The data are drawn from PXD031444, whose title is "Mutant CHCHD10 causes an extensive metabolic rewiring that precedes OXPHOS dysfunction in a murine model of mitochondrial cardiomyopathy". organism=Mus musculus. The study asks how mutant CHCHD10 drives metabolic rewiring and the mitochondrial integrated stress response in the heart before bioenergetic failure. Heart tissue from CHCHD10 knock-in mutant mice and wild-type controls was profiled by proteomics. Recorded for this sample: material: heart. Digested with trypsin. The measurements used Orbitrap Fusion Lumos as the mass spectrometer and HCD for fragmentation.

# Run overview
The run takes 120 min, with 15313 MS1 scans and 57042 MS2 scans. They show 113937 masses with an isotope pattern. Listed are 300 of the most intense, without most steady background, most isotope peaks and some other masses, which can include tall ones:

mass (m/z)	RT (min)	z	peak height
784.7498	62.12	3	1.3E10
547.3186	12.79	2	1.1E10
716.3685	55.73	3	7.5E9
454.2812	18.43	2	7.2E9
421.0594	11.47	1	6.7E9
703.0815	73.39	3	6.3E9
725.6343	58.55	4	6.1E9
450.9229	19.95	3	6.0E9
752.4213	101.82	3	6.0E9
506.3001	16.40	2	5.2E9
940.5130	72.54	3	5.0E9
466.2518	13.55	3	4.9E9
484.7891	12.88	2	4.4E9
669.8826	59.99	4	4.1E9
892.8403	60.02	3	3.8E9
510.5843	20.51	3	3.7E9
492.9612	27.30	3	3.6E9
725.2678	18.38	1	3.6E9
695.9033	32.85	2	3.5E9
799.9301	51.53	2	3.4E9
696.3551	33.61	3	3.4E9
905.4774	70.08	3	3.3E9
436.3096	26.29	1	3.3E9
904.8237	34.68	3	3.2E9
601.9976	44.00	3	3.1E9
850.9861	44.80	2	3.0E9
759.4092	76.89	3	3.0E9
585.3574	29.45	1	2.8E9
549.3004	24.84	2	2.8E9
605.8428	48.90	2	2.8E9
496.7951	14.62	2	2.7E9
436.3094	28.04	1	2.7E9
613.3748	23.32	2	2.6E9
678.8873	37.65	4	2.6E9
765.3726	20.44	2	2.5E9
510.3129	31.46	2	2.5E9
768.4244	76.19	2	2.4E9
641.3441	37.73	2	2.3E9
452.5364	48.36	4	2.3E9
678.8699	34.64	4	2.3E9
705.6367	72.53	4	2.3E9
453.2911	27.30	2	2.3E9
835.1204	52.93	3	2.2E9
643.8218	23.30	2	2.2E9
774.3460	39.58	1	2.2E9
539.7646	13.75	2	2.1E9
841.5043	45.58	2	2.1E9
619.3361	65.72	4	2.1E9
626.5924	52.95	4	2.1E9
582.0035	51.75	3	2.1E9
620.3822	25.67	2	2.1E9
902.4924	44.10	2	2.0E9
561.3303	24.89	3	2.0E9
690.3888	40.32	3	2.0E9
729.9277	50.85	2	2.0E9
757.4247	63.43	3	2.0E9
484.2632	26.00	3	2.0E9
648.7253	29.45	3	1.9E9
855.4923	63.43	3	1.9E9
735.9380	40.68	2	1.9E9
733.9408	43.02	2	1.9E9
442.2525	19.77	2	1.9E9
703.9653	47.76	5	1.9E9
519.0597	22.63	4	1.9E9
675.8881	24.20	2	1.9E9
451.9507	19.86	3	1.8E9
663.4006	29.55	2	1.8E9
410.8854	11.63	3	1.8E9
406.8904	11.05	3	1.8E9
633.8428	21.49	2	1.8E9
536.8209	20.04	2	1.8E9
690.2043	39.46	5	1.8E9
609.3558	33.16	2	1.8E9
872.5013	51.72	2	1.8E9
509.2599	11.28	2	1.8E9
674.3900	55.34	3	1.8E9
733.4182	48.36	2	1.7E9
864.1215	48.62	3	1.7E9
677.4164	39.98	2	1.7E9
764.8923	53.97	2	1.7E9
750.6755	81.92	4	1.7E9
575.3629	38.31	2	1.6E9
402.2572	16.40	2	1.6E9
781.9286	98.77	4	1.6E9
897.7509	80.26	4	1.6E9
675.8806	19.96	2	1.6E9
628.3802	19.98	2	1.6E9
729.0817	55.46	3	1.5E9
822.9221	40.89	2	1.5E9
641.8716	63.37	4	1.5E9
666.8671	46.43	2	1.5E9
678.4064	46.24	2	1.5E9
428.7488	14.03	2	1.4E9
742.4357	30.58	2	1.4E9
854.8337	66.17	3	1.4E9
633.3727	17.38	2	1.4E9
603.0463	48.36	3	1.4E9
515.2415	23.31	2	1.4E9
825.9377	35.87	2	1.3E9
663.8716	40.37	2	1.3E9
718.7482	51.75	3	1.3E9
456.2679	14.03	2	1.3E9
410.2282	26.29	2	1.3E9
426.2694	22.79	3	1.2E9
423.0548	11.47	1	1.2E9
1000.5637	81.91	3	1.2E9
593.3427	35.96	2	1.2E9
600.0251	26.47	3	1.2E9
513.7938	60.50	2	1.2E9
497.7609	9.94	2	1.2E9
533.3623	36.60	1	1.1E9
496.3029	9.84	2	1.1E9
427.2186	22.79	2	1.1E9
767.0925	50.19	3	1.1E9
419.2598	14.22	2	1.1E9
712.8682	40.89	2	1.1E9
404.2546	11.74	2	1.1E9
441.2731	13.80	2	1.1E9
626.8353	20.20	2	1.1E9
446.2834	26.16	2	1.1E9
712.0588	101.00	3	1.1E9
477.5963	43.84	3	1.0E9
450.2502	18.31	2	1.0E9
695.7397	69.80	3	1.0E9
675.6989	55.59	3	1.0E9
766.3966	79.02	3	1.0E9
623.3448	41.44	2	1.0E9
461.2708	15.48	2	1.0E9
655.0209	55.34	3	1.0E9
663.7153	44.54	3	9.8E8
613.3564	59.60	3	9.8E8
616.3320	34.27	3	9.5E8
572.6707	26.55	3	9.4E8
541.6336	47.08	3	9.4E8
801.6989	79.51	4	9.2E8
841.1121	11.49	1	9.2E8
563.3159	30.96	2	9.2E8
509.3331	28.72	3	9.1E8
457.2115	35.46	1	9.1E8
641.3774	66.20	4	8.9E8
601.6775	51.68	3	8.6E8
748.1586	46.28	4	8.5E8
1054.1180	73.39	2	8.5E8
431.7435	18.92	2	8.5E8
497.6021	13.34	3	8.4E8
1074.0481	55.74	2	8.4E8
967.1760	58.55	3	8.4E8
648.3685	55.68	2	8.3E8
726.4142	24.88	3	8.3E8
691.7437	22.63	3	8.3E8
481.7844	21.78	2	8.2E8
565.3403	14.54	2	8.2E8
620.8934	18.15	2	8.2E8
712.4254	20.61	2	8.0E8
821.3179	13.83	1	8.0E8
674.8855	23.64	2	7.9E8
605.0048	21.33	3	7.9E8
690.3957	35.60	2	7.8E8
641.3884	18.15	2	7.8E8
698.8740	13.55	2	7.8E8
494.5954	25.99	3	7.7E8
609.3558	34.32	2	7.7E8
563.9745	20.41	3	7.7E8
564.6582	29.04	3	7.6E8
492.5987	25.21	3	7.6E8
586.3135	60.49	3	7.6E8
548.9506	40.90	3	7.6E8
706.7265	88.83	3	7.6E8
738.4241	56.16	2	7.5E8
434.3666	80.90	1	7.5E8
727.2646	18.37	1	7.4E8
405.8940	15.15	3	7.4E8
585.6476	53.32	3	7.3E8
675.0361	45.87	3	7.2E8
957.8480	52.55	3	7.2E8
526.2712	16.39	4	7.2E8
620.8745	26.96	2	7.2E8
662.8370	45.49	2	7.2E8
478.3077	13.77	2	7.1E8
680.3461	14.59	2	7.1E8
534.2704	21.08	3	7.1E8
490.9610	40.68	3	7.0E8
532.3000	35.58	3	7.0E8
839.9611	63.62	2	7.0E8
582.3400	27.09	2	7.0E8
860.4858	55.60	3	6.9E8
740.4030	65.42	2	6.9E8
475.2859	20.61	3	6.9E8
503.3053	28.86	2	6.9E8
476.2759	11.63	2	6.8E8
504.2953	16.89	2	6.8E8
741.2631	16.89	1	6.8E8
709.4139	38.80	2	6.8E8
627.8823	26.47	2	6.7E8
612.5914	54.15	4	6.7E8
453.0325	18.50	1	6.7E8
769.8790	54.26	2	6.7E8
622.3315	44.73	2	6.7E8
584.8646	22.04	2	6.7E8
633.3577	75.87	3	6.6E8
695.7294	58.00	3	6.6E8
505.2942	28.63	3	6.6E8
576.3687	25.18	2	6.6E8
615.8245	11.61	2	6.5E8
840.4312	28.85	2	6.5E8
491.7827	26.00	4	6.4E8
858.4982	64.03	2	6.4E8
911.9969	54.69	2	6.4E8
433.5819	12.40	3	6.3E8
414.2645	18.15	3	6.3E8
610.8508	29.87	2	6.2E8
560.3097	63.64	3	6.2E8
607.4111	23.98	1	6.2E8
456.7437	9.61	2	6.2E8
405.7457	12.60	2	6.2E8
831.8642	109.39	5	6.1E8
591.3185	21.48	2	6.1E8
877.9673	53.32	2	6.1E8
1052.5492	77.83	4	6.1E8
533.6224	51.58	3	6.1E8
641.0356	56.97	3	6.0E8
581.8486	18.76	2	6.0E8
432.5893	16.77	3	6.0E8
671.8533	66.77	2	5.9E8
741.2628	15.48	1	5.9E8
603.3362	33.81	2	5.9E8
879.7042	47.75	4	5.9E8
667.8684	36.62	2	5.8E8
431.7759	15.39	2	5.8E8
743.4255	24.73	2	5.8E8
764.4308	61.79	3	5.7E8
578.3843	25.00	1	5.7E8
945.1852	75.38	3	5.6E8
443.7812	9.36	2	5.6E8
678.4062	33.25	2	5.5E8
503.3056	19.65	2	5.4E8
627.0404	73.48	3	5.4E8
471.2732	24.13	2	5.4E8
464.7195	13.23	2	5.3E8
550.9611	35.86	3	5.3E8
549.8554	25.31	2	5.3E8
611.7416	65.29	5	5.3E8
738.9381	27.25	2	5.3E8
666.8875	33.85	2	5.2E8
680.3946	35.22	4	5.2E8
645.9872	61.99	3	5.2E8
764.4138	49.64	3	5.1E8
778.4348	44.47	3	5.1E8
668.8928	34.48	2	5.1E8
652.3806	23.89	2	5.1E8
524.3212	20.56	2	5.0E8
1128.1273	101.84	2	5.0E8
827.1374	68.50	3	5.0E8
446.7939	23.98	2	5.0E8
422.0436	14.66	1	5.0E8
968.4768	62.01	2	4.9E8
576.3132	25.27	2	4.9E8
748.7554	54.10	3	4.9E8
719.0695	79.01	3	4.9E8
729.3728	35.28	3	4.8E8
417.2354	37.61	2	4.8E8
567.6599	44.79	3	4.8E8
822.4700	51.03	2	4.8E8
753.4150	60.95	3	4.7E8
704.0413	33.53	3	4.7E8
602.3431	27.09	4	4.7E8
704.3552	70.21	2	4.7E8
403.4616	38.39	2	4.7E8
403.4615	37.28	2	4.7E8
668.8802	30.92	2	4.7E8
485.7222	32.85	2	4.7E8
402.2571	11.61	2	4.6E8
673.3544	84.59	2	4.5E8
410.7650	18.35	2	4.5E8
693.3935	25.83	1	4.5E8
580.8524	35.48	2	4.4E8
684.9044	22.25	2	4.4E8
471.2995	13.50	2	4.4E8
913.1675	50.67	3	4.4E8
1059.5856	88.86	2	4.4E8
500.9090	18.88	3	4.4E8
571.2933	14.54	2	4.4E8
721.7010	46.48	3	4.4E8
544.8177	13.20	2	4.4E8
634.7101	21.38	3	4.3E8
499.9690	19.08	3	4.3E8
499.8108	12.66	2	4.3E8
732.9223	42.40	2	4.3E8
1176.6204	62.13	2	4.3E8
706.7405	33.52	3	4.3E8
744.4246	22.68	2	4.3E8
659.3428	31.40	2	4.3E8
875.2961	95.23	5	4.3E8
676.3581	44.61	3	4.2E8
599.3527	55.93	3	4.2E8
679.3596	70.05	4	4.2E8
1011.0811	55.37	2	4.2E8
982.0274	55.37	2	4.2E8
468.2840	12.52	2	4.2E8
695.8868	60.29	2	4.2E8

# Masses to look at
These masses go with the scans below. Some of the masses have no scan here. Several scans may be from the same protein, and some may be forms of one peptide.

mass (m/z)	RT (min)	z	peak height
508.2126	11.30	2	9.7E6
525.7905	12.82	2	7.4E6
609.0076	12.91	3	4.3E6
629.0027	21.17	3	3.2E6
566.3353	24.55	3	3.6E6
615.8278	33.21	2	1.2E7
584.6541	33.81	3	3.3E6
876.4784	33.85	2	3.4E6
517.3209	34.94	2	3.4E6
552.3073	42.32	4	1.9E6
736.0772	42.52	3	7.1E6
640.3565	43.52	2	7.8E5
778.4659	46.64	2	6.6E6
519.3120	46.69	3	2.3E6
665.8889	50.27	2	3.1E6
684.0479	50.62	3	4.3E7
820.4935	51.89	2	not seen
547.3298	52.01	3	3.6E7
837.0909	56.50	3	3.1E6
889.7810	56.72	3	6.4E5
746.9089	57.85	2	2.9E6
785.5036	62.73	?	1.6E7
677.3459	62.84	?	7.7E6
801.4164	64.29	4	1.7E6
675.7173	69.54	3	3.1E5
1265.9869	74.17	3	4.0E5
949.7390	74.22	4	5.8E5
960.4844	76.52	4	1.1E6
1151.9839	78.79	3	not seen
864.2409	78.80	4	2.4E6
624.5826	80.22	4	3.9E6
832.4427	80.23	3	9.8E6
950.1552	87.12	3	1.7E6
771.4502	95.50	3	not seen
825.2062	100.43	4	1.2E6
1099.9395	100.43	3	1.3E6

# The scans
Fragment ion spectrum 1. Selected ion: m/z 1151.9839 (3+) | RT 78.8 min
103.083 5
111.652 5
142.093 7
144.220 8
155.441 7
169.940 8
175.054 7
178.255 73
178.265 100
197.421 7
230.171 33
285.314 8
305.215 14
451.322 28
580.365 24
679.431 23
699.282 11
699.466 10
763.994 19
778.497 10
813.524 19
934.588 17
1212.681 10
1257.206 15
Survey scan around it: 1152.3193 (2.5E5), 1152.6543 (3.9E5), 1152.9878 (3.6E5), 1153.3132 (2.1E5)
Explained peaks: y(1) +K[TMTpro] = 451.322; y(2) +E = 580.365; y(3) +V = 679.431; y(4) +V = 778.497; b(4)(2+) = 699.466; b(5)(2+) +E = 763.994; b(6)(2+) +V = 813.524; b(8)(2+) +LE = 934.588; b(13)(2+) = 1257.206; tag ion = 305.215
Putative peptide: [TMTpro]-K[TMTpro]K[TMTpro]VEEVLEEEEEEYVVEK[TMTpro]
How sure: 99%

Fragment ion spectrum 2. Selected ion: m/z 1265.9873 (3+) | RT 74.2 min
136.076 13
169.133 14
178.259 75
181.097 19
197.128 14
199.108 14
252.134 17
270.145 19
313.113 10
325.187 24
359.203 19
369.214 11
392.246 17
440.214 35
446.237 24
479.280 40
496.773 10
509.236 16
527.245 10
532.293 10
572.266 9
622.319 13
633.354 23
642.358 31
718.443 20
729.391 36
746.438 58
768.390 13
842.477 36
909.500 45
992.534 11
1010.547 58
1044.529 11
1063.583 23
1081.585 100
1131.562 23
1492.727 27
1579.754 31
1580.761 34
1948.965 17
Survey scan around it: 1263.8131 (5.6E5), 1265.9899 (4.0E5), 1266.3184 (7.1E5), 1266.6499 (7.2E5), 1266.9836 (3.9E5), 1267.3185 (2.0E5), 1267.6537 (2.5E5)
Explained peaks: y(3) +PSR = 359.203; y(4) +S = 446.237; y(6) +PV = 642.358; y(7) +S = 729.391; y(8) +I = 842.477; y(10) +SD = 1044.529; y(11) +S = 1131.562; y(14) +PTY = 1492.727; y(15) +S = 1579.754; b(1) +[TMTpro]-S = 392.246; b(2) +S = 479.280; b(4) +PG = 633.354; b(5) +L = 746.438; b(6) +Y = 909.500; b(7) +T = 1010.547; b(8) +A = 1081.585; b(7)-18 = 992.534; b(8)-18 = 1063.583; a(5) = 718.443; int PV-28 = 169.133; int PT-18 = 181.097; int PV = 197.128; int PT = 199.108; int TAP-18 = 252.134; int TAP = 270.145; int PVQ = 325.187; int TAPV = 369.214; int PVQD = 440.214; int PVQDS = 527.245; Y immonium = 136.076; y(15)+i = 1580.761
Putative peptide: [TMTpro]-SSPGLYTAPVQDSLQPTAVSPTYSSDISPVSPSR
How sure: 90%

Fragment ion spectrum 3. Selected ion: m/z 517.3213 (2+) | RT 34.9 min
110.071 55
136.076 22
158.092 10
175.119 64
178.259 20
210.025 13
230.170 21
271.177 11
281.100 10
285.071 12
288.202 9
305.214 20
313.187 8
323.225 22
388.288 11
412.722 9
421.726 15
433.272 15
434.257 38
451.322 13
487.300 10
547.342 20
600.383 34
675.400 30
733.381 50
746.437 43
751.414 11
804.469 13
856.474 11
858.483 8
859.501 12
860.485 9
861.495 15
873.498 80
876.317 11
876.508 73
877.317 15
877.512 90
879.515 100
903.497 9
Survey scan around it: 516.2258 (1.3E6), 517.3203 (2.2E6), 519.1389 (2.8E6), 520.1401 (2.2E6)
Explained peaks: y(1) +R = 175.119; y(2) +I = 288.202; y(6) = 600.383; b(1) +[TMTpro]-E = 434.257; b(4) +VAA = 675.400; b(5) +A = 746.437; y(1)-17 = 158.092; y(2)-17 = 271.177; int VAAA = 313.187; tag ion = 305.214
Putative peptide: [TMTpro]-EVAAAIR
How sure: 50%

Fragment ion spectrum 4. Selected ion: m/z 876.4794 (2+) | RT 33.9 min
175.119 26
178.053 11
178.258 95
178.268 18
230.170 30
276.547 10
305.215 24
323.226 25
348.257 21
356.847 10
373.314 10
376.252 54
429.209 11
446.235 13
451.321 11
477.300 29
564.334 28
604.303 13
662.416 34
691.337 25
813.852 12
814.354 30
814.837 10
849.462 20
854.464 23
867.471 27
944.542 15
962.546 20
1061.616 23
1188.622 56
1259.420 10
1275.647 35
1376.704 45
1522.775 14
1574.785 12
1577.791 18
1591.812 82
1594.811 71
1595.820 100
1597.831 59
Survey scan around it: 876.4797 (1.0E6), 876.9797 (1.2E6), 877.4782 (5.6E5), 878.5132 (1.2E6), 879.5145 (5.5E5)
Explained peaks: y(1) +R = 175.119; y(4) +PSS = 446.235; y(6) +TG = 604.303; y(7) +S = 691.337; y(12) = 1188.622; y(13) +S = 1275.647; y(14) +T = 1376.704; b(1) +[TMTpro]-A = 376.252; b(2) +T = 477.300; b(3) +S = 564.334; b(6) +PST = 849.462; b(7) +L = 962.546; b(8) +V = 1061.616; y(4)-17 = 429.209; b(7)-18 = 944.542; a(1) = 348.257; p-18(2+) = 867.471; tag ion = 305.215
Putative peptide: [TMTpro]-ATSPSTLVSTGPSSR
How sure: 99%

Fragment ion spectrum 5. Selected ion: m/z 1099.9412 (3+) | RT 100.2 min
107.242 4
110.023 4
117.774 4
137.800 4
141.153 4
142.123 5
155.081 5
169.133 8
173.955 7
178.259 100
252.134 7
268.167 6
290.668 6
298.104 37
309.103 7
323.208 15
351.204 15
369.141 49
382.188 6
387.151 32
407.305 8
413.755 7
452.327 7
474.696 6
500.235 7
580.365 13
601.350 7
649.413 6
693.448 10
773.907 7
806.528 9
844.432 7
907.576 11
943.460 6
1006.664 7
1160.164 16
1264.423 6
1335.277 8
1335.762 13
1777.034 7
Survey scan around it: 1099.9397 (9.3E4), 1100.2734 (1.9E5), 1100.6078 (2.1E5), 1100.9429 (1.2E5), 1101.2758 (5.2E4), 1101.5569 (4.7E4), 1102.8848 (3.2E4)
Explained peaks: y(2) +EK[TMTpro] = 580.365; y(3) +L = 693.448; y(4) +L = 806.528; y(5) +T = 907.576; y(6) +V = 1006.664; y(20)(2+) = 1160.164; y(24)(2+) = 1335.277; b(4) = 387.151; b(5) +L = 500.235; b(3)-18 = 298.104; b(4)-18 = 369.141; int PG = 155.081; int PGP = 252.134; int PGPV = 351.204
Putative peptide: [Acetyl]-GESALEPGPVPETPAGGPVHAVTVVTLLEK[TMTpro]
How sure: 90%

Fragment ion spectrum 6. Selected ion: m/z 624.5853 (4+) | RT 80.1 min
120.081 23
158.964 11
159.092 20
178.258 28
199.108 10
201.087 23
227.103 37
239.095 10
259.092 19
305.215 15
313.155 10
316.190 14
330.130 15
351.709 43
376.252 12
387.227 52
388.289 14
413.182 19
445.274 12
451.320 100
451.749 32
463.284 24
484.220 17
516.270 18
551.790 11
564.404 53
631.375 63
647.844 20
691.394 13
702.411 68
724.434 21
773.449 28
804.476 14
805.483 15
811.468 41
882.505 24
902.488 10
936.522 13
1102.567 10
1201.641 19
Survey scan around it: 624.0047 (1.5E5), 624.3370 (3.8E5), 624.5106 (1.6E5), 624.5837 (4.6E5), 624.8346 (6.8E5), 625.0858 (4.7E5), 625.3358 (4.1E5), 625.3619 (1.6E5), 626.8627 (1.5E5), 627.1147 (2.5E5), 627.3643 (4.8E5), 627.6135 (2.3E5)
Explained peaks: y(1) +K[TMTpro] = 451.320; y(2) +L = 564.404; y(3) +C[Carbamidomethyl] = 724.434; y(4) +S = 811.468; y(5) +A = 882.505; y(8)(2+) +PEW = 647.844; b(1) +[TMTpro]-A = 376.252; b(2) +S = 463.284; b(4) +PA = 631.375; b(5) +A = 702.411; b(6) +A = 773.449; b(7) +E = 902.488; b(9) +EA = 1102.567; b(10) +V = 1201.641; b(2)-18 = 445.274; int PE-28 = 199.108; int AE = 201.087; int PE = 227.103; int EE = 259.092; int AEE = 330.130; int PEW = 413.182; int PEWA = 484.220; W immonium = 159.092; tag ion = 305.215
Putative peptide: [TMTpro]-ASPAAAEEAVPEWASC[Carbamidomethyl]LK[TMTpro]
How sure: 99%

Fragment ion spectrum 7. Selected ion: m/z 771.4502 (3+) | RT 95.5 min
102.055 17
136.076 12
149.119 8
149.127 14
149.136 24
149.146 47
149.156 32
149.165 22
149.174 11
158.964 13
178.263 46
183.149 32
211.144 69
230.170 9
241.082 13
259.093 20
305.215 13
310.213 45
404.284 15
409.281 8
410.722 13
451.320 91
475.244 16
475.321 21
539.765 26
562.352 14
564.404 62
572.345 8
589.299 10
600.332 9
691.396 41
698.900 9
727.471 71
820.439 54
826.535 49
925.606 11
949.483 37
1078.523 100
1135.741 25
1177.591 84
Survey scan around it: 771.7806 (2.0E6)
Explained peaks: y(1) +K[TMTpro] = 451.320; y(2) +L = 564.404; y(3) +Y = 727.471; y(4) +V = 826.535; y(5) +V = 925.606; y(7) +PL = 1135.741; b(1) +[TMTpro]-V = 404.284; b(2) +A = 475.321; b(3) +S = 562.352; b(4) +E = 691.396; b(5) +E = 820.439; b(6) +E = 949.483; b(7) +E = 1078.523; b(8) +V = 1177.591; int PL-28 = 183.149; int PL = 211.144; int EE-18 = 241.082; int EE = 259.093; int VPL = 310.213; int VPLV = 409.281; int PLVVY = 572.345; E immonium = 102.055; Y immonium = 136.076; tag ion = 305.215
Putative peptide: [TMTpro]-VASEEEEVPLVVYLK[TMTpro]
How sure: 99%

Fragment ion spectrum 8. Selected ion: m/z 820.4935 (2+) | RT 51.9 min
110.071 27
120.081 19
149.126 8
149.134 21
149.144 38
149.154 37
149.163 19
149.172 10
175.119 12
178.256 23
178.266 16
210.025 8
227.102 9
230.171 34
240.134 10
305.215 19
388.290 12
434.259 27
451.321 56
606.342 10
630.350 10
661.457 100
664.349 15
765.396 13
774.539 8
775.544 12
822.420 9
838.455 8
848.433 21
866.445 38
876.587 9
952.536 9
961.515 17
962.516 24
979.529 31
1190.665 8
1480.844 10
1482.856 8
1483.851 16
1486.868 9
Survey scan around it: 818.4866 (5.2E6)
Explained peaks: y(1) +K[TMTpro] = 451.321; y(3) +PI = 661.457; y(4) +L = 774.539; b(1) +[TMTpro]-E = 434.259; b(3) +TE = 664.349; b(4) +T = 765.396; b(5) +T = 866.445; b(6) +L = 979.529; b(5)-18 = 848.433; b(6)-18 = 961.515; a(5) = 838.455; tag ion = 305.215
Putative peptide: [TMTpro]-ETETTLPIK[TMTpro]
How sure: 99%

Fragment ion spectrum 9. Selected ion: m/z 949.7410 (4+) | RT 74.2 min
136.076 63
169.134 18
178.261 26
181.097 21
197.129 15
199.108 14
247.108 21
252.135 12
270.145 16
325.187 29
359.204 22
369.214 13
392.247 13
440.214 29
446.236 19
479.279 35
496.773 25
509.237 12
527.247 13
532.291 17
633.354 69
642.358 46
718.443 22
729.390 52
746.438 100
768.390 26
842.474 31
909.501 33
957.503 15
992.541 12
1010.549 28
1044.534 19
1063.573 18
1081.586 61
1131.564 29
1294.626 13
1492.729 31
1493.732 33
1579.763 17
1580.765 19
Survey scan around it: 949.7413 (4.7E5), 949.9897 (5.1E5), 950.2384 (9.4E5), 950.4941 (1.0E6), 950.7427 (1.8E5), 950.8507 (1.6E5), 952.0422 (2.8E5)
Same neutral mass as scan 2, in a different charge state and at about the same time. The peaks in common include that scan's y(4), y(6), y(7), y(8), y(10), y(11), y(14) and y(15).
Explained peaks: y(3) +PSR = 359.204; y(4) +S = 446.236; y(6) +PV = 642.358; y(7) +S = 729.390; y(8) +I = 842.474; y(9) +D = 957.503; y(10) +S = 1044.534; y(11) +S = 1131.564; y(12) +Y = 1294.626; y(14) +PT = 1492.729; y(15) +S = 1579.763; b(1) +[TMTpro]-S = 392.247; b(2) +S = 479.279; b(4) +PG = 633.354; b(5) +L = 746.438; b(6) +Y = 909.501; b(7) +T = 1010.549; b(8) +A = 1081.586; b(7)-18 = 992.541; b(8)-18 = 1063.573; a(5) = 718.443; int PV-28 = 169.134; int PT-18 = 181.097; int PV = 197.129; int PT = 199.108; int TAP-18 = 252.135; int TAP = 270.145; int PVQ = 325.187; int TAPV = 369.214; int PVQD = 440.214; int PVQDS = 527.247; Y immonium = 136.076; y(14)+i = 1493.732; y(15)+i = 1580.765
Putative peptide: [TMTpro]-SSPGLYTAPVQDSLQPTAVSPTYSSDISPVSPSR
How sure: 99%

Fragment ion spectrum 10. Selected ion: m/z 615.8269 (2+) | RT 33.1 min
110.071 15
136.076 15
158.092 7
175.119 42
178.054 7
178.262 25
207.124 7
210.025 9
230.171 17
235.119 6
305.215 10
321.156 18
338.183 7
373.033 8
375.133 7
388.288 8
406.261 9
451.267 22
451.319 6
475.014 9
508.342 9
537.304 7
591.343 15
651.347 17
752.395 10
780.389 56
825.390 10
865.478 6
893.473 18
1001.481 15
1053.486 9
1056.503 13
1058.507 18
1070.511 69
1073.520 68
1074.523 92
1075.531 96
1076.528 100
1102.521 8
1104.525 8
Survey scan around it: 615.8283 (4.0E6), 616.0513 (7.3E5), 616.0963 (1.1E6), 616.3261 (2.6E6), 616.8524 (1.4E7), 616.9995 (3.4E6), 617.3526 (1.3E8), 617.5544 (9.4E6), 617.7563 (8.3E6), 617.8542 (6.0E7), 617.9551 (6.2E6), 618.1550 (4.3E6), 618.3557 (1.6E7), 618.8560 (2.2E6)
Explained peaks: y(1) +R = 175.119; y(2) +Y = 338.183; y(3) +I = 451.267; y(6) +MNE = 825.390; b(1) +[TMTpro]-T = 406.261; b(2) +M = 537.304; b(3) +N = 651.347; b(4) +E = 780.389; b(5) +I = 893.473; y(1)-17 = 158.092; y(2)-17 = 321.156; a(4) = 752.395; a(5) = 865.478; int MNE = 375.133; Y immonium = 136.076; tag ion = 305.215
Putative peptide: [TMTpro]-TMNEIYR
How sure: 99%

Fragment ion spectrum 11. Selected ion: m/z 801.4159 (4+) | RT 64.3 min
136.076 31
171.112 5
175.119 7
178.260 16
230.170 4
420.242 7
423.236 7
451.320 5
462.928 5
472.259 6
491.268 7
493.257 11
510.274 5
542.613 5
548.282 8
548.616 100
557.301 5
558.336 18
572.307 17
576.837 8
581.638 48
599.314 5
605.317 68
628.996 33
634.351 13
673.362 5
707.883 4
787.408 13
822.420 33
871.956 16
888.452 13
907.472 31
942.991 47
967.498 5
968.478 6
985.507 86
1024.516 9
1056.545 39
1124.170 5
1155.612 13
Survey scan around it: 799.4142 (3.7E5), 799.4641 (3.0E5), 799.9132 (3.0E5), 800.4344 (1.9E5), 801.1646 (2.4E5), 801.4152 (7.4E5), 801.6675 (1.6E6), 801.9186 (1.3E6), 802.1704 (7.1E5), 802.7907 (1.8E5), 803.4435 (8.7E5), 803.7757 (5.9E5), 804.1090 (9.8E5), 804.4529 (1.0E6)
Explained peaks: y(1) +R = 175.119; y(5) = 558.336; y(6) +D = 673.362; y(7) +N = 787.408; y(8) +T = 888.452; y(9) +P = 985.507; y(9)(2+) = 493.257; y(10) +A = 1056.545; y(11) +V = 1155.612; y(19)(2+) = 968.478; b(1) +[TMTpro]-D = 420.242; b(2) +H = 557.301; b(4)(2+) +YK[TMTpro] = 576.837; b(5)(2+) +D = 634.351; b(5)(3+) = 423.236; b(6)(2+) +F = 707.883; b(6)(3+) = 472.259; b(7)(3+) +G = 491.268; b(8)(3+) +G = 510.274; b(9)(2+) +D = 822.420; b(9)(3+) = 548.616; b(10)(2+) +V = 871.956; b(10)(3+) = 581.638; b(11)(2+) +A = 907.472; b(11)(3+) = 605.317; b(12)(2+) +A = 942.991; b(12)(3+) = 628.996; b(13)(2+) +Y = 1024.516; y(9)-18 = 967.498; int VA = 171.112; Y immonium = 136.076
Putative peptide: [TMTpro]-DHYK[TMTpro]DFGGDVAAYVAPTNDLNGVR
How sure: 99%

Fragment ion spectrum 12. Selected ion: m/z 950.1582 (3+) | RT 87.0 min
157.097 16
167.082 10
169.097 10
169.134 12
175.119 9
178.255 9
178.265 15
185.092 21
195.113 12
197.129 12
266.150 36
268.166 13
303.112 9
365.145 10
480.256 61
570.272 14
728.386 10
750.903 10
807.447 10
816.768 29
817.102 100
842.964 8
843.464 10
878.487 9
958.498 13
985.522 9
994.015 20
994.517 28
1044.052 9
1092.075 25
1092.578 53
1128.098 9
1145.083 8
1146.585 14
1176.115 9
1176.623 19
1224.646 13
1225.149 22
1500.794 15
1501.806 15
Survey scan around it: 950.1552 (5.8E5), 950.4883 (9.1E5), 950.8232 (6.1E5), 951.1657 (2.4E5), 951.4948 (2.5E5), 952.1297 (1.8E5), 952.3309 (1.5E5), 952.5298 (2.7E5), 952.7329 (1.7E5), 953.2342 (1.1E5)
Explained peaks: y(1) +R = 175.119; y(4) +GFT = 480.256; y(11) = 1500.794; y(11)(2+) = 750.903; y(12)(2+) +I = 807.447; y(13)(2+) +A = 842.964; y(14)(2+) +A = 878.487; y(15)(2+) +C[Carbamidomethyl] = 958.498; y(16)(2+) +A = 994.015; y(18)(2+) +PV = 1092.075; y(20)(2+) +PA = 1176.115; y(21)(2+) +P = 1224.646; int PPA = 266.150; int APV = 268.166; int AC[Carbamidomethyl]A = 303.112; int PVAC[Carbamidomethyl]AA = 570.272; y(13)(2+)+i = 843.464; y(16)(2+)+i = 994.517; y(18)(2+)+i = 1092.578; y(20)(2+)+i = 1176.623; y(21)(2+)+i = 1225.149; y(11)+i = 1501.806
Putative peptide: [Acetyl]-SSPSPPAPVAC[Carbamidomethyl]AAISASEK[TMTpro]VDGFTR
How sure: 90%

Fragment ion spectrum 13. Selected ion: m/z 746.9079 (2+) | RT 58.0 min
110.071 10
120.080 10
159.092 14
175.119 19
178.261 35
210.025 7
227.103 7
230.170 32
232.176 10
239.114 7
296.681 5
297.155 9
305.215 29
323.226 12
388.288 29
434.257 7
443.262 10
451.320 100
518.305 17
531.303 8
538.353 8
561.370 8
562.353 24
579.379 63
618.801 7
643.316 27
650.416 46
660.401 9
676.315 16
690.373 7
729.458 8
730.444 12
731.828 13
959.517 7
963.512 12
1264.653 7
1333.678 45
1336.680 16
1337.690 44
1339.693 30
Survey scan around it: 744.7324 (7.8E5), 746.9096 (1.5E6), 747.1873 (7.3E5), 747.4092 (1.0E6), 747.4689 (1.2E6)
Explained peaks: y(1) +R = 175.119; y(4) +WIG = 531.303; y(5)-17 = 643.316; W immonium = 159.092; tag ion = 305.215
Putative peptide: [TMTpro]-TEQGLEWIGR
How sure: 60%

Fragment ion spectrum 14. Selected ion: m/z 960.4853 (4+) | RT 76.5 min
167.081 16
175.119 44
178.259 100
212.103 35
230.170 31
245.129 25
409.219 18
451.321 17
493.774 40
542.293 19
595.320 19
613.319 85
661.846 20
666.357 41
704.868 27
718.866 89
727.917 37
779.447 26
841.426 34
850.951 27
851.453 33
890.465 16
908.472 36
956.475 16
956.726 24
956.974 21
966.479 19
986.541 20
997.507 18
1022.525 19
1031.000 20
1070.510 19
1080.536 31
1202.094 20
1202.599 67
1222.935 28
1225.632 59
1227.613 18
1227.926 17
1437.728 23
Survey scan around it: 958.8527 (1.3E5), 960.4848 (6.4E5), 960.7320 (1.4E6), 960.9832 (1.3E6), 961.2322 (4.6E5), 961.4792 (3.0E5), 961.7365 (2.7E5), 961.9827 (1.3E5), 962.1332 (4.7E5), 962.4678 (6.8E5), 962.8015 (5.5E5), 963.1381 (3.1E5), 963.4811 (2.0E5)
Explained peaks: y(1) +R = 175.119; y(3) +AY = 409.219; y(5) +SV = 595.320; y(6) +A = 666.357; y(7) +I = 779.447; y(9) +NE = 1022.525; y(10)(2+) +K[TMTpro] = 727.917; y(12)(2+) +MD = 850.951; y(18)(2+) = 1202.094; b(7) = 1225.632; b(7)(2+) = 613.319; b(8)(2+) +P = 661.846; b(9)(2+) +N = 718.866; b(12)(2+) +PFV = 890.465; y(14)-18(2+) = 956.974; b(5)-17 = 997.507; int PN = 212.103; int FP = 245.129; y(12)(2+)+i = 851.453
Putative peptide: [TMTpro]-ERYNFPNPNPFVEDDMDK[TMTpro]NEIASVAYR
How sure: 99%

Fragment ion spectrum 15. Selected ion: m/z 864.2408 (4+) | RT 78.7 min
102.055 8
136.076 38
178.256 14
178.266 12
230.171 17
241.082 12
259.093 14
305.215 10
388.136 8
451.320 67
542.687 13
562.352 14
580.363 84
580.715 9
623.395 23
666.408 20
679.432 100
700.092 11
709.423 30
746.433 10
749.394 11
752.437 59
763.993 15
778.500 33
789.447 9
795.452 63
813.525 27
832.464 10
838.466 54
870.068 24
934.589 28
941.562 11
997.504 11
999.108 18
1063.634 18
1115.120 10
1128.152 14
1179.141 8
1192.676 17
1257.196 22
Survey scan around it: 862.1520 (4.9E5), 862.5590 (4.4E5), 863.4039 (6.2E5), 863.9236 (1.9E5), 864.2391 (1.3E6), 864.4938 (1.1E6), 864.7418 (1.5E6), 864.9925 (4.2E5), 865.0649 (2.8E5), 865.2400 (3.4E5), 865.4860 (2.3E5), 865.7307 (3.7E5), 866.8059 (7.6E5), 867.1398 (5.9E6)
The same neutral mass as scan 1, in a different charge state and at about the same time. Recurring here: scan 1's b(5)(2+), b(6)(2+), b(8)(2+), b(13)(2+), y(1), y(2), y(3) and y(4).
Explained peaks: y(1) +K[TMTpro] = 451.320; y(2) +E = 580.363; y(3) +V = 679.432; y(4) +V = 778.500; y(5) +Y = 941.562; b(5)(2+) = 763.993; b(6)(2+) +V = 813.525; b(6)(3+) = 542.687; b(7)(2+) +L = 870.068; b(8)(2+) +E = 934.589; b(8)(3+) = 623.395; b(9)(2+) +E = 999.108; b(9)(3+) = 666.408; b(10)(2+) +E = 1063.634; b(10)(3+) = 709.423; b(11)(2+) +E = 1128.152; b(11)(3+) = 752.437; b(12)(2+) +E = 1192.676; b(12)(3+) = 795.452; b(13)(2+) +E = 1257.196; b(13)(3+) = 838.466; y(2)-18 = 562.352; int EE-18 = 241.082; int EE = 259.093; int EEE = 388.136; E immonium = 102.055; Y immonium = 136.076; tag ion = 305.215
Putative peptide: [TMTpro]-K[TMTpro]K[TMTpro]VEEVLEEEEEEYVVEK[TMTpro]
How sure: 99%

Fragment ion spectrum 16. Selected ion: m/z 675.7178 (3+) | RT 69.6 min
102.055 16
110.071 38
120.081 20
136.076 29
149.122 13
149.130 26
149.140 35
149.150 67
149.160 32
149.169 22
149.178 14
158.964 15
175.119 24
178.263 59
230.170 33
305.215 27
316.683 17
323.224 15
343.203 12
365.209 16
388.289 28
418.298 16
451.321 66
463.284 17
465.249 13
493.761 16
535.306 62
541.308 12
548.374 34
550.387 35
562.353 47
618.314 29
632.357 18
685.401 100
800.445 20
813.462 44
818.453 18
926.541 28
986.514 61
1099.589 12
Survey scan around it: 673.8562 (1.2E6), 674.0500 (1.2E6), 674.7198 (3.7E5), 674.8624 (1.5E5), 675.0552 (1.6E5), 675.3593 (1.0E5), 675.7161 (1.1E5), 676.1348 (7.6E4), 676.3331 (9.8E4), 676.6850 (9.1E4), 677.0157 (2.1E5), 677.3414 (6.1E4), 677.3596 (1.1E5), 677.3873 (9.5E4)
Explained peaks: y(1) +R = 175.119; y(6) = 685.401; y(6)(2+) = 343.203; y(7) +Q = 813.462; y(8) +L = 926.541; b(2) +[TMTpro]-TE = 535.306; b(3) +P = 632.357; b(5) +PA = 800.445; b(7) +EG = 986.514; b(8) +L = 1099.589; E immonium = 102.055; tag ion = 305.215
Putative peptide: [TMTpro]-TEPPAEGLLQPVNLSR
How sure: 99%

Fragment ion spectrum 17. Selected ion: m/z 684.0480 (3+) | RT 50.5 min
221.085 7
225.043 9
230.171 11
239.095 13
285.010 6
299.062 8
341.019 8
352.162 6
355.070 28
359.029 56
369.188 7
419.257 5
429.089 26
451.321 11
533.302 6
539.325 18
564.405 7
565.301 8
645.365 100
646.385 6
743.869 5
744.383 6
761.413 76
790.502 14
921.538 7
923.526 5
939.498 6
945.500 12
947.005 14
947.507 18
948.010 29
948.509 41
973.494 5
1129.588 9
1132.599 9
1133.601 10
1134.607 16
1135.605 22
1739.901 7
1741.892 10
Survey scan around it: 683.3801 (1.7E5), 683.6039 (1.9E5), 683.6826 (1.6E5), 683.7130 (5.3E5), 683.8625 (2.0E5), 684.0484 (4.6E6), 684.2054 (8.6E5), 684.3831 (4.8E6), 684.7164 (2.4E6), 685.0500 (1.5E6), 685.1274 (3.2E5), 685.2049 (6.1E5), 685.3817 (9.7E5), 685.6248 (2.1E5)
Explained peaks: y(1) +K[TMTpro] = 451.321; y(2) +I = 564.405; y(4) +PE = 790.502; y(5) +M = 921.538; y(6)(2+) +R = 539.325; y(8)(2+) +PD = 645.365; b(1) +[TMTpro]-N = 419.257; b(2) +N = 533.302; b(3) +L = 646.385; b(4) +D = 761.413; b(6) +PD = 973.494; b(7) +R = 1129.588; b(7)(2+) = 565.301; b(10)(2+) +MPE = 743.869; b(4)-17 = 744.383; a(6) = 945.500; int PDR = 369.188
Putative peptide: [TMTpro]-NNLDPDRMPEIK[TMTpro]
How sure: 99%

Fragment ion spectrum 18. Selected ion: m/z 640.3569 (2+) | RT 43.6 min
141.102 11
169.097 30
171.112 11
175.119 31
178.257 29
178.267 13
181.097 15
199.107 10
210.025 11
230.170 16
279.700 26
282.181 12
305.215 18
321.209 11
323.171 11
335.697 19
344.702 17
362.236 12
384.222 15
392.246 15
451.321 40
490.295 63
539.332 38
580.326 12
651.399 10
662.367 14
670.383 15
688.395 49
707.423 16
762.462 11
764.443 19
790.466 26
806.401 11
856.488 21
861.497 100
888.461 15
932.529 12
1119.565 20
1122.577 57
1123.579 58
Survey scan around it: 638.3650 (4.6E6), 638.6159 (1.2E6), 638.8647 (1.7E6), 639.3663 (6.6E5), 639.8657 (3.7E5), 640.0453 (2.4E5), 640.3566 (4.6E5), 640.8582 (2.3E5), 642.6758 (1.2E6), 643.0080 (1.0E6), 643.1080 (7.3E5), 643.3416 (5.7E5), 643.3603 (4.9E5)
Explained peaks: y(1) +R = 175.119; y(6) = 662.367; y(8) +PE = 888.461; b(1) +[TMTpro]-S = 392.246; b(5) = 806.401; y(6)-17(2+) = 323.171; tag ion = 305.215
Putative peptide: [TMTpro]-SPEGMVSLR
How sure: 90%

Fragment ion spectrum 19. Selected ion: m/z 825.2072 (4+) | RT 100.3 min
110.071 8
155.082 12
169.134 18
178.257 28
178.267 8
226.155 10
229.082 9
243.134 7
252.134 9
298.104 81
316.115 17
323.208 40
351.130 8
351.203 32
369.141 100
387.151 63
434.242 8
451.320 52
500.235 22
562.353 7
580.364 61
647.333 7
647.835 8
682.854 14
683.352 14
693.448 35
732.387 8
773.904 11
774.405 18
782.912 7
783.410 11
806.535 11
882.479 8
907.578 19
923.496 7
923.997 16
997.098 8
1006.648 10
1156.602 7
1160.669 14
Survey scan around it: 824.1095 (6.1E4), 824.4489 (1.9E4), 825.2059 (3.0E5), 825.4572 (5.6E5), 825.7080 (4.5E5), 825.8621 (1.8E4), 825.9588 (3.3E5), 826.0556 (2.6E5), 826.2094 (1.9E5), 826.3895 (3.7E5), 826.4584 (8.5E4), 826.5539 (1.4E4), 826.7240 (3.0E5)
The same neutral mass as scan 5, at another charge and at about the same time. Shared peaks include scan 5's b(4), b(5), y(2), y(3), y(4), y(5) and y(6).
Explained peaks: y(1) +K[TMTpro] = 451.320; y(2) +E = 580.364; y(3) +L = 693.448; y(4) +L = 806.535; y(5) +T = 907.578; y(6) +V = 1006.648; b(2) +[Acetyl]-GE = 229.082; b(3) +S = 316.115; b(4) +A = 387.151; b(5) +L = 500.235; y(2)-18 = 562.353; b(3)-18 = 298.104; b(4)-18 = 369.141; int PG = 155.082; int LE = 243.134; int PGP = 252.134; int PGPV = 351.203; H immonium = 110.071
Putative peptide: [Acetyl]-GESALEPGPVPETPAGGPVHAVTVVTLLEK[TMTpro]
How sure: 90%

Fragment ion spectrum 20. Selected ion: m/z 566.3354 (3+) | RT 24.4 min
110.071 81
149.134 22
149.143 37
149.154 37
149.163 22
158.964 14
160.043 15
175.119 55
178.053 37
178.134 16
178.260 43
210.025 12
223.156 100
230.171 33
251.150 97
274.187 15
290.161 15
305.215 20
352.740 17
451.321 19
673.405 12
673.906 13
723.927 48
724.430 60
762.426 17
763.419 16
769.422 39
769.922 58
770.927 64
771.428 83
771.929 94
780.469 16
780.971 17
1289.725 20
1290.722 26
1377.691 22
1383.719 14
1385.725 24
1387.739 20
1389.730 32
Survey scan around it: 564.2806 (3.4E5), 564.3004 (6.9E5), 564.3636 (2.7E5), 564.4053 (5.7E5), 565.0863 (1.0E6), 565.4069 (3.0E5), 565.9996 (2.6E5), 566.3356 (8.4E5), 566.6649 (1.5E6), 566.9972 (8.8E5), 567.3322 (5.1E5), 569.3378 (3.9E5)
Explained peaks: y(1) +K[TMTpro] = 451.321; y(6)(2+) = 673.405; y(7)(2+) +T = 723.927; y(8)(2+) +L = 780.469; b(2) +HL = 251.150; a(2) = 223.156; H immonium = 110.071; tag ion = 305.215; y(6)(2+)+i = 673.906; y(7)(2+)+i = 724.430; y(8)(2+)+i = 780.971
Putative peptide: HLTGEFEK[TMTpro]K[TMTpro]
How sure: 99%

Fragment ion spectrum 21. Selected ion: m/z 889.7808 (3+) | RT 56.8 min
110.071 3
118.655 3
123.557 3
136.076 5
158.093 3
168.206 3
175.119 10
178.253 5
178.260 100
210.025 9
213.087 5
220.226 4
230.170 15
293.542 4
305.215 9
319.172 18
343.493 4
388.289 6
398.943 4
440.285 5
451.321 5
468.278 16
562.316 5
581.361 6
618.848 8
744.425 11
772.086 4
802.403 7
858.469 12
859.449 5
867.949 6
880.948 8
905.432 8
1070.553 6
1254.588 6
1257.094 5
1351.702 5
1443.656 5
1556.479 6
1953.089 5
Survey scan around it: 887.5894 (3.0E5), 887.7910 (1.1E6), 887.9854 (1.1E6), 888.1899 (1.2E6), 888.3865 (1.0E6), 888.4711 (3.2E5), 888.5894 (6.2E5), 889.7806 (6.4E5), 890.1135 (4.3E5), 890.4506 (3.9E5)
Explained peaks: y(1) +R = 175.119; y(3) +SG = 319.172; y(8)(2+) = 618.848; y(9) +N[Deamidated] = 1351.702; y(13)(2+) = 905.432; b(1) +[TMTpro]-Y = 468.278; b(2) +L = 581.361; b(3) +Y = 744.425; b(4) +N = 858.469; b(6) +PD = 1070.553; y(1)-17 = 158.093; a(1) = 440.285; Y immonium = 136.076; tag ion = 305.215
Putative peptide: [TMTpro]-YLYNPDMDN[Deamidated]QK[TMTpro]LEDSGR
How sure: 90%

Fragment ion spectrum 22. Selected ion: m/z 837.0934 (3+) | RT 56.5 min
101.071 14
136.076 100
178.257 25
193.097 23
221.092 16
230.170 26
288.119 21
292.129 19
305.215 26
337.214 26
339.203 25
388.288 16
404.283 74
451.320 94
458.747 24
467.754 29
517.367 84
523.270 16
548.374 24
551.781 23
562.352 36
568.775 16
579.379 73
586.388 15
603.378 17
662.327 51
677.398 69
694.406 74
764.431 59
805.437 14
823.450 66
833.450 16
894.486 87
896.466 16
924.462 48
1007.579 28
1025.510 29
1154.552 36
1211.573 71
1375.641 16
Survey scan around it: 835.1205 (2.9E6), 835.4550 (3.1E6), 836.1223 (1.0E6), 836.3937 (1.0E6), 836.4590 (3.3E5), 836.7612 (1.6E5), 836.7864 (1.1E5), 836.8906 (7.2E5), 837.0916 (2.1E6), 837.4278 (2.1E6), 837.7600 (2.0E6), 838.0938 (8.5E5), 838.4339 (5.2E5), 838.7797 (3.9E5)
Explained peaks: y(1) +K[TMTpro] = 451.320; y(2) +Q = 579.379; y(3) +D = 694.406; y(4) +E = 823.450; y(5) +A = 894.486; y(6) +L = 1007.579; b(1) +[TMTpro]-V = 404.283; b(2) +I = 517.367; b(3) +C[Carbamidomethyl] = 677.398; b(4) +S = 764.431; b(5) +C[Carbamidomethyl] = 924.462; b(6) +T = 1025.510; b(7) +E = 1154.552; b(8) +G = 1211.573; y(2)-17 = 562.352; y(4)-18 = 805.437; a(5) = 896.466; int GY-28 = 193.097; int GY = 221.092; int TEG = 288.119; int YQ = 292.129; Q immonium = 101.071; Y immonium = 136.076; tag ion = 305.215
Putative peptide: [TMTpro]-VIC[Carbamidomethyl]SC[Carbamidomethyl]TEGYQLAEDQK[TMTpro]
How sure: 99%

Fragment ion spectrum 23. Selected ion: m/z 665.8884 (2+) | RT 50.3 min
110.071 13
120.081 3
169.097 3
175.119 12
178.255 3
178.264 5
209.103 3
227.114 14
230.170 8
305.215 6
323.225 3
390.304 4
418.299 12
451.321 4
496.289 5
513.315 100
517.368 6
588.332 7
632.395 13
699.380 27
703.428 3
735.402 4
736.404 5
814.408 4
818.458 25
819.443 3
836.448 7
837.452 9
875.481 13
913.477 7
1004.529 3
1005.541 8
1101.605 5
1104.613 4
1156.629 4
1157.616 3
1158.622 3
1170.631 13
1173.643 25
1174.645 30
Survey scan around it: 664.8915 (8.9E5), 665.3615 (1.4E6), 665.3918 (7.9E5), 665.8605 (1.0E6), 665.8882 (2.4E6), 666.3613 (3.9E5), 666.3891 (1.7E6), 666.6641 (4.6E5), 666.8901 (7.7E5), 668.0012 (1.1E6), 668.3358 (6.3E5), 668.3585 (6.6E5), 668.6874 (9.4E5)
Explained peaks: y(1) +R = 175.119; y(5) = 513.315; y(7) +AD = 699.380; y(8) +D = 814.408; y(9) +V = 913.477; b(1) +[TMTpro]-L = 418.299; b(2) +V = 517.368; b(3) +D = 632.395; b(4) +A = 703.428; b(5) +D = 818.458; b(6) +G = 875.481; y(5)-17 = 496.289; a(1) = 390.304; tag ion = 305.215
Putative peptide: [TMTpro]-LVDADGPLAR
How sure: 99%

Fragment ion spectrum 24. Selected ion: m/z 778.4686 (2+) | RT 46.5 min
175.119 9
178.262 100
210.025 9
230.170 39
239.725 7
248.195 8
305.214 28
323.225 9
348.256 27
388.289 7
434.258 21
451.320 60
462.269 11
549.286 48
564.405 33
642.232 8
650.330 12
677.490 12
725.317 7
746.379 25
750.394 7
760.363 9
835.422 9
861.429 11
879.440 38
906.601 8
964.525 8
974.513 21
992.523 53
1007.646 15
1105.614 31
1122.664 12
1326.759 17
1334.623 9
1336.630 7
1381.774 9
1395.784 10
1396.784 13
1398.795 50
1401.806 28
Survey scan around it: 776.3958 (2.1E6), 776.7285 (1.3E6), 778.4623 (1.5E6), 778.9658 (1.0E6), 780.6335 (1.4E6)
Explained peaks: y(1) +K[TMTpro] = 451.320; y(2) +L = 564.405; y(3) +L = 677.490; y(5) +QT = 906.601; y(6) +T = 1007.646; y(7) +D = 1122.664; b(1) +[TMTpro]-E = 434.258; b(2) +D = 549.286; b(3) +T = 650.330; b(5) +QT = 879.440; b(6) +L = 992.523; b(7) +L = 1105.614; b(5)-18 = 861.429; b(6)-18 = 974.513; a(6) = 964.525; tag ion = 305.214
Putative peptide: [TMTpro]-EDTQTLLK[TMTpro]
How sure: 90%

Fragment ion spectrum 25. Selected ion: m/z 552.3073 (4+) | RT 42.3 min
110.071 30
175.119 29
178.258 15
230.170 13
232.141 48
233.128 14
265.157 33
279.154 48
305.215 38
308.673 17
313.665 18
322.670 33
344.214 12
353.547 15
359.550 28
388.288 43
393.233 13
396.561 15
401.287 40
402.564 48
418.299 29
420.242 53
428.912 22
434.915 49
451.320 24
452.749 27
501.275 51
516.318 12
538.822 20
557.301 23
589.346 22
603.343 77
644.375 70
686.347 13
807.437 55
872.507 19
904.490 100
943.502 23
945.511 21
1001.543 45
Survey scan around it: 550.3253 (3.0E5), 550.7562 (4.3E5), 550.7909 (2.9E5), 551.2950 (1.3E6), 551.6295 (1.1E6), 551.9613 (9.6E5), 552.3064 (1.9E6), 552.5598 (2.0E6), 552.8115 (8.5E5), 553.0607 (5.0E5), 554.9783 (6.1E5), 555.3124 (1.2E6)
Explained peaks: y(1) +R = 175.119; y(3) +IL = 401.287; y(4) +D = 516.318; y(6) +GA = 644.375; y(7) +Y = 807.437; y(8) +P = 904.490; y(8)(2+) = 452.749; y(9) +P = 1001.543; y(9)(2+) = 501.275; b(1) +[TMTpro]-D = 420.242; b(2) +H = 557.301; b(2)(2+) = 279.154; b(3)(2+) +S = 322.670; b(4)(2+) +K[TMTpro] = 538.822; b(4)(3+) = 359.550; b(5)(2+) +E = 603.343; b(5)(3+) = 402.564; b(6)(3+) +P = 434.915; b(3)-18(2+) = 313.665; H immonium = 110.071; tag ion = 305.215
Putative peptide: [TMTpro]-DHSK[TMTpro]EPPYGADILR
How sure: 99%

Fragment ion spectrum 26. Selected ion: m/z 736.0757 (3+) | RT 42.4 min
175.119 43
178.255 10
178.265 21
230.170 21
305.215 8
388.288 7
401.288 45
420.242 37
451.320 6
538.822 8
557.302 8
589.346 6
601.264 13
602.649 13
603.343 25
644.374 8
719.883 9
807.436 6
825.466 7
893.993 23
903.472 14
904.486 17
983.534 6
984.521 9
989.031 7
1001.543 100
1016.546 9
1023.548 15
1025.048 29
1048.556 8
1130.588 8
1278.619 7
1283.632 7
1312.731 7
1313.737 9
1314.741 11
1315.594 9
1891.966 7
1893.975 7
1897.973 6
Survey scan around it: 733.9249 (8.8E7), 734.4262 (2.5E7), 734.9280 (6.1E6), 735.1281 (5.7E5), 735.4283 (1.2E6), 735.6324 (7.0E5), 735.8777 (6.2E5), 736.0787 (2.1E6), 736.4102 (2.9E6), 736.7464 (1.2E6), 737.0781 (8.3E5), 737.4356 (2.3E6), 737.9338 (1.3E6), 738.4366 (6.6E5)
The same neutral mass as scan 25, in a different charge state and at about the same time. Shared peaks include that scan's b(4)(2+), b(5)(2+), y(1), y(3), y(6), y(7), y(8) and y(9).
Explained peaks: y(1) +R = 175.119; y(3) +IL = 401.288; y(6) +GAD = 644.374; y(7) +Y = 807.436; y(8) +P = 904.486; y(9) +P = 1001.543; y(10) +E = 1130.588; y(12)(2+) +SK[TMTpro] = 825.466; y(13)(2+) +H = 893.993; b(1) +[TMTpro]-D = 420.242; b(2) +H = 557.302; b(4)(2+) +SK[TMTpro] = 538.822; b(5)(2+) +E = 603.343; b(11)(2+) = 903.472; b(13)(2+) +IL = 1016.546; y(9)-18 = 983.534; y(9)-17 = 984.521; int PPYGAD = 601.264; tag ion = 305.215
Putative peptide: [TMTpro]-DHSK[TMTpro]EPPYGADILR
How sure: 99%

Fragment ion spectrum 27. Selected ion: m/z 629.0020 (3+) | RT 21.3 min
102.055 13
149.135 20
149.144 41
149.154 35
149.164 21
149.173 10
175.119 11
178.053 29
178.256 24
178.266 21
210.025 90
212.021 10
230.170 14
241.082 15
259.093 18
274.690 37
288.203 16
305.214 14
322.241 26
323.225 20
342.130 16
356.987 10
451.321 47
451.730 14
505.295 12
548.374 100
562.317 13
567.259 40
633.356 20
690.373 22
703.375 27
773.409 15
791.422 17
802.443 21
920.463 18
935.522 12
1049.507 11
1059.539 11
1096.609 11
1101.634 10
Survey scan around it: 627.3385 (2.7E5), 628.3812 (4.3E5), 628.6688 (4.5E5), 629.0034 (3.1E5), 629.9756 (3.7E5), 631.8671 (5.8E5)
Explained peaks: no ion series assigned
Putative peptide: none found
Several fragments fit a peptide of similar m/z: [TMTpro]-AEGAGTEEEGTPK[TMTpro], charge 3, m/z 628.67; its peaks: y(1) = 451.321; b(2) = 505.295; y(2) = 548.374; b(3) = 562.317; b(4) = 633.356; b(5) = 690.373; b(6) = 791.422; b(7) = 920.463; b(8) = 1049.507

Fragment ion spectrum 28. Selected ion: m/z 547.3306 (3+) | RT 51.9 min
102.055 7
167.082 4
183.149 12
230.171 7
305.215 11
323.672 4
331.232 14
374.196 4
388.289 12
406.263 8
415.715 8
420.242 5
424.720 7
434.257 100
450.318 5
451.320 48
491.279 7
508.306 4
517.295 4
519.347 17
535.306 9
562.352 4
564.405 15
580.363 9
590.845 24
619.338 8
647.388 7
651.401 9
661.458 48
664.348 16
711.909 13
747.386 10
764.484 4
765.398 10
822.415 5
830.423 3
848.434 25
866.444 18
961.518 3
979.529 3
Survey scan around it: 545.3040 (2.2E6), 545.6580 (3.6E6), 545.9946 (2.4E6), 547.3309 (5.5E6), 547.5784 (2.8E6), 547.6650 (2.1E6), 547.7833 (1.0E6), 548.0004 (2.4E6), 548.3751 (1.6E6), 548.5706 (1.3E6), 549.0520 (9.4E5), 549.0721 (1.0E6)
Same neutral mass as scan 8, at another charge and at about the same time. Shared peaks include scan 8's b(1), b(3), b(4), b(5), b(6), y(1) and y(3).
Explained peaks: y(1) +K[TMTpro] = 451.320; y(2) +I = 564.405; y(3) +P = 661.458; y(3)(2+) = 331.232; b(1) +[TMTpro]-E = 434.257; b(2) +T = 535.306; b(3) +E = 664.348; b(4) +T = 765.398; b(5) +T = 866.444; b(6) +L = 979.529; b(2)-18 = 517.295; b(4)-18 = 747.386; b(5)-18 = 848.434; b(6)-18 = 961.518; a(1) = 406.263; E immonium = 102.055; tag ion = 305.215
Putative peptide: [TMTpro]-ETETTLPIK[TMTpro]
How sure: 99%

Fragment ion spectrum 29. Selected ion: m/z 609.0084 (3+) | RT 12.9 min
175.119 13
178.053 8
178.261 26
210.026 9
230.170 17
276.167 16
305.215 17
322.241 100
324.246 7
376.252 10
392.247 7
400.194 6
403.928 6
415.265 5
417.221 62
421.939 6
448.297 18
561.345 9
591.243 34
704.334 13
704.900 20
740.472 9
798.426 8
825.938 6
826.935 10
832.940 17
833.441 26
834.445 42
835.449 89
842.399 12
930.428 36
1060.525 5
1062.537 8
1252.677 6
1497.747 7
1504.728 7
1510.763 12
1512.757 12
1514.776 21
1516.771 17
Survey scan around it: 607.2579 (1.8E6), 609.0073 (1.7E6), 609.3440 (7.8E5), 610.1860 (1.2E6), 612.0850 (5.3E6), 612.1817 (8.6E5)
Explained peaks: y(1) +R = 175.119; y(3) +NQ = 417.221; y(6) +TAD = 704.334; y(8) +PE = 930.428; b(1) +[TMTpro]-S = 392.247; b(3)(2+) +AK[TMTpro] = 448.297; b(5)(2+) +PE = 561.345; b(8)(2+) +TAD = 704.900; y(3)-17 = 400.194; tag ion = 305.215
Putative peptide: [TMTpro]-SAK[TMTpro]PETADNQR
How sure: 99%

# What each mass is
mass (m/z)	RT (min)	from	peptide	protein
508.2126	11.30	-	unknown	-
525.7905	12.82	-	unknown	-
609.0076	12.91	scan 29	[TMTpro]-SAK[TMTpro]PETADNQR	Art3
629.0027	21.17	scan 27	unknown	-
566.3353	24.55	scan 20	HLTGEFEK[TMTpro]K[TMTpro]	Ran
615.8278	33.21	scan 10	[TMTpro]-TMNEIYR	Cluh
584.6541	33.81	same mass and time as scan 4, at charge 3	[TMTpro]-ATSPSTLVSTGPSSR	Map4
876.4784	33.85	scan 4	[TMTpro]-ATSPSTLVSTGPSSR	Map4
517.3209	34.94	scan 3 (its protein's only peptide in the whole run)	[TMTpro]-EVAAAIR (uncertain)	Znf598, if the peptide is right (rests on one peptide)
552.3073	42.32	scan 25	[TMTpro]-DHSK[TMTpro]EPPYGADILR	Iars2
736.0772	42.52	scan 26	[TMTpro]-DHSK[TMTpro]EPPYGADILR	Iars2
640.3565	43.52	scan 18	[TMTpro]-SPEGMVSLR	Nol6
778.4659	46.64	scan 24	[TMTpro]-EDTQTLLK[TMTpro]	Eef1e1
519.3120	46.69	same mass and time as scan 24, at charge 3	[TMTpro]-EDTQTLLK[TMTpro]	Eef1e1
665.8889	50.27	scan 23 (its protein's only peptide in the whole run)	[TMTpro]-LVDADGPLAR	Adam10 (rests on one peptide)
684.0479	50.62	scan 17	[TMTpro]-NNLDPDRMPEIK[TMTpro]	Art3
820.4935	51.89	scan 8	[TMTpro]-ETETTLPIK[TMTpro]	Map4
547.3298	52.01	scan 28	[TMTpro]-ETETTLPIK[TMTpro]	Map4
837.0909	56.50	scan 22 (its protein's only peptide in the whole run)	[TMTpro]-VIC[Carbamidomethyl]SC[Carbamidomethyl]TEGYQLAEDQK[TMTpro]	F9 (rests on one peptide)
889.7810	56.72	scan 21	[TMTpro]-YLYNPDMDN[Deamidated]QK[TMTpro]LEDSGR	Art3
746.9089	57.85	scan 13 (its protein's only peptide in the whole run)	[TMTpro]-TEQGLEWIGR (uncertain)	Ighv14-2, if the peptide is right (rests on one peptide)
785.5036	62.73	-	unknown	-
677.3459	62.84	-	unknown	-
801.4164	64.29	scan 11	[TMTpro]-DHYK[TMTpro]DFGGDVAAYVAPTNDLNGVR	Cluh
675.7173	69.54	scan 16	[TMTpro]-TEPPAEGLLQPVNLSR	Nol6
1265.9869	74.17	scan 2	[TMTpro]-SSPGLYTAPVQDSLQPTAVSPTYSSDISPVSPSR	Synpo
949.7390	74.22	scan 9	[TMTpro]-SSPGLYTAPVQDSLQPTAVSPTYSSDISPVSPSR	Synpo
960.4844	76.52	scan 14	[TMTpro]-ERYNFPNPNPFVEDDMDK[TMTpro]NEIASVAYR	Eif3d
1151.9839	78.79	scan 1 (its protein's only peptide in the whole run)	[TMTpro]-K[TMTpro]K[TMTpro]VEEVLEEEEEEYVVEK[TMTpro]	Cbx1 (rests on one peptide)
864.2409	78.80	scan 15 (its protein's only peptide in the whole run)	[TMTpro]-K[TMTpro]K[TMTpro]VEEVLEEEEEEYVVEK[TMTpro]	Cbx1 (rests on one peptide)
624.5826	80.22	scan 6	[TMTpro]-ASPAAAEEAVPEWASC[Carbamidomethyl]LK[TMTpro]	Synpo
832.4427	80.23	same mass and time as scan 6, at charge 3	[TMTpro]-ASPAAAEEAVPEWASC[Carbamidomethyl]LK[TMTpro]	Synpo
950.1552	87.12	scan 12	[Acetyl]-SSPSPPAPVAC[Carbamidomethyl]AAISASEK[TMTpro]VDGFTR	Ppp2r5a
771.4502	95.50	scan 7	[TMTpro]-VASEEEEVPLVVYLK[TMTpro]	Synpo
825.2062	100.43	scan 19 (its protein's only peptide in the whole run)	[Acetyl]-GESALEPGPVPETPAGGPVHAVTVVTLLEK[TMTpro]	Cavin3 (rests on one peptide)
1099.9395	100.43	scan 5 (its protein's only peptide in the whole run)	[Acetyl]-GESALEPGPVPETPAGGPVHAVTVVTLLEK[TMTpro]	Cavin3 (rests on one peptide)

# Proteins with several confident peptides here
- Scans 2, 6, 7 and 9: 3 peptides of Synaptopodin (Synpo, Q8CC35). These scans cover residues 256-270, 671-688 and 863-896 of its 929 residues.
- Scans 4, 8 and 28: 2 peptides of Microtubule-associated protein 4 (Map4, P27546). These scans cover residues 348-356 and 783-797 of its 1125 residues.
- Scans 10 and 11: 2 peptides of Clustered mitochondria protein homolog (Cluh, Q5SW19). These scans cover residues 434-457 and 1209-1215 of its 1315 residues.
- Scans 16 and 18: 2 peptides of Nucleolar protein 6 (Nol6, Q8R5K4). These scans cover residues 51-66 and 817-825 of its 1152 residues.
- Scans 17, 21 and 29: 3 peptides of Ecto-ADP-ribosyltransferase 3 (Art3, Q8R2G4). These scans cover residues 188-198 and 277-305 of its 371 residues.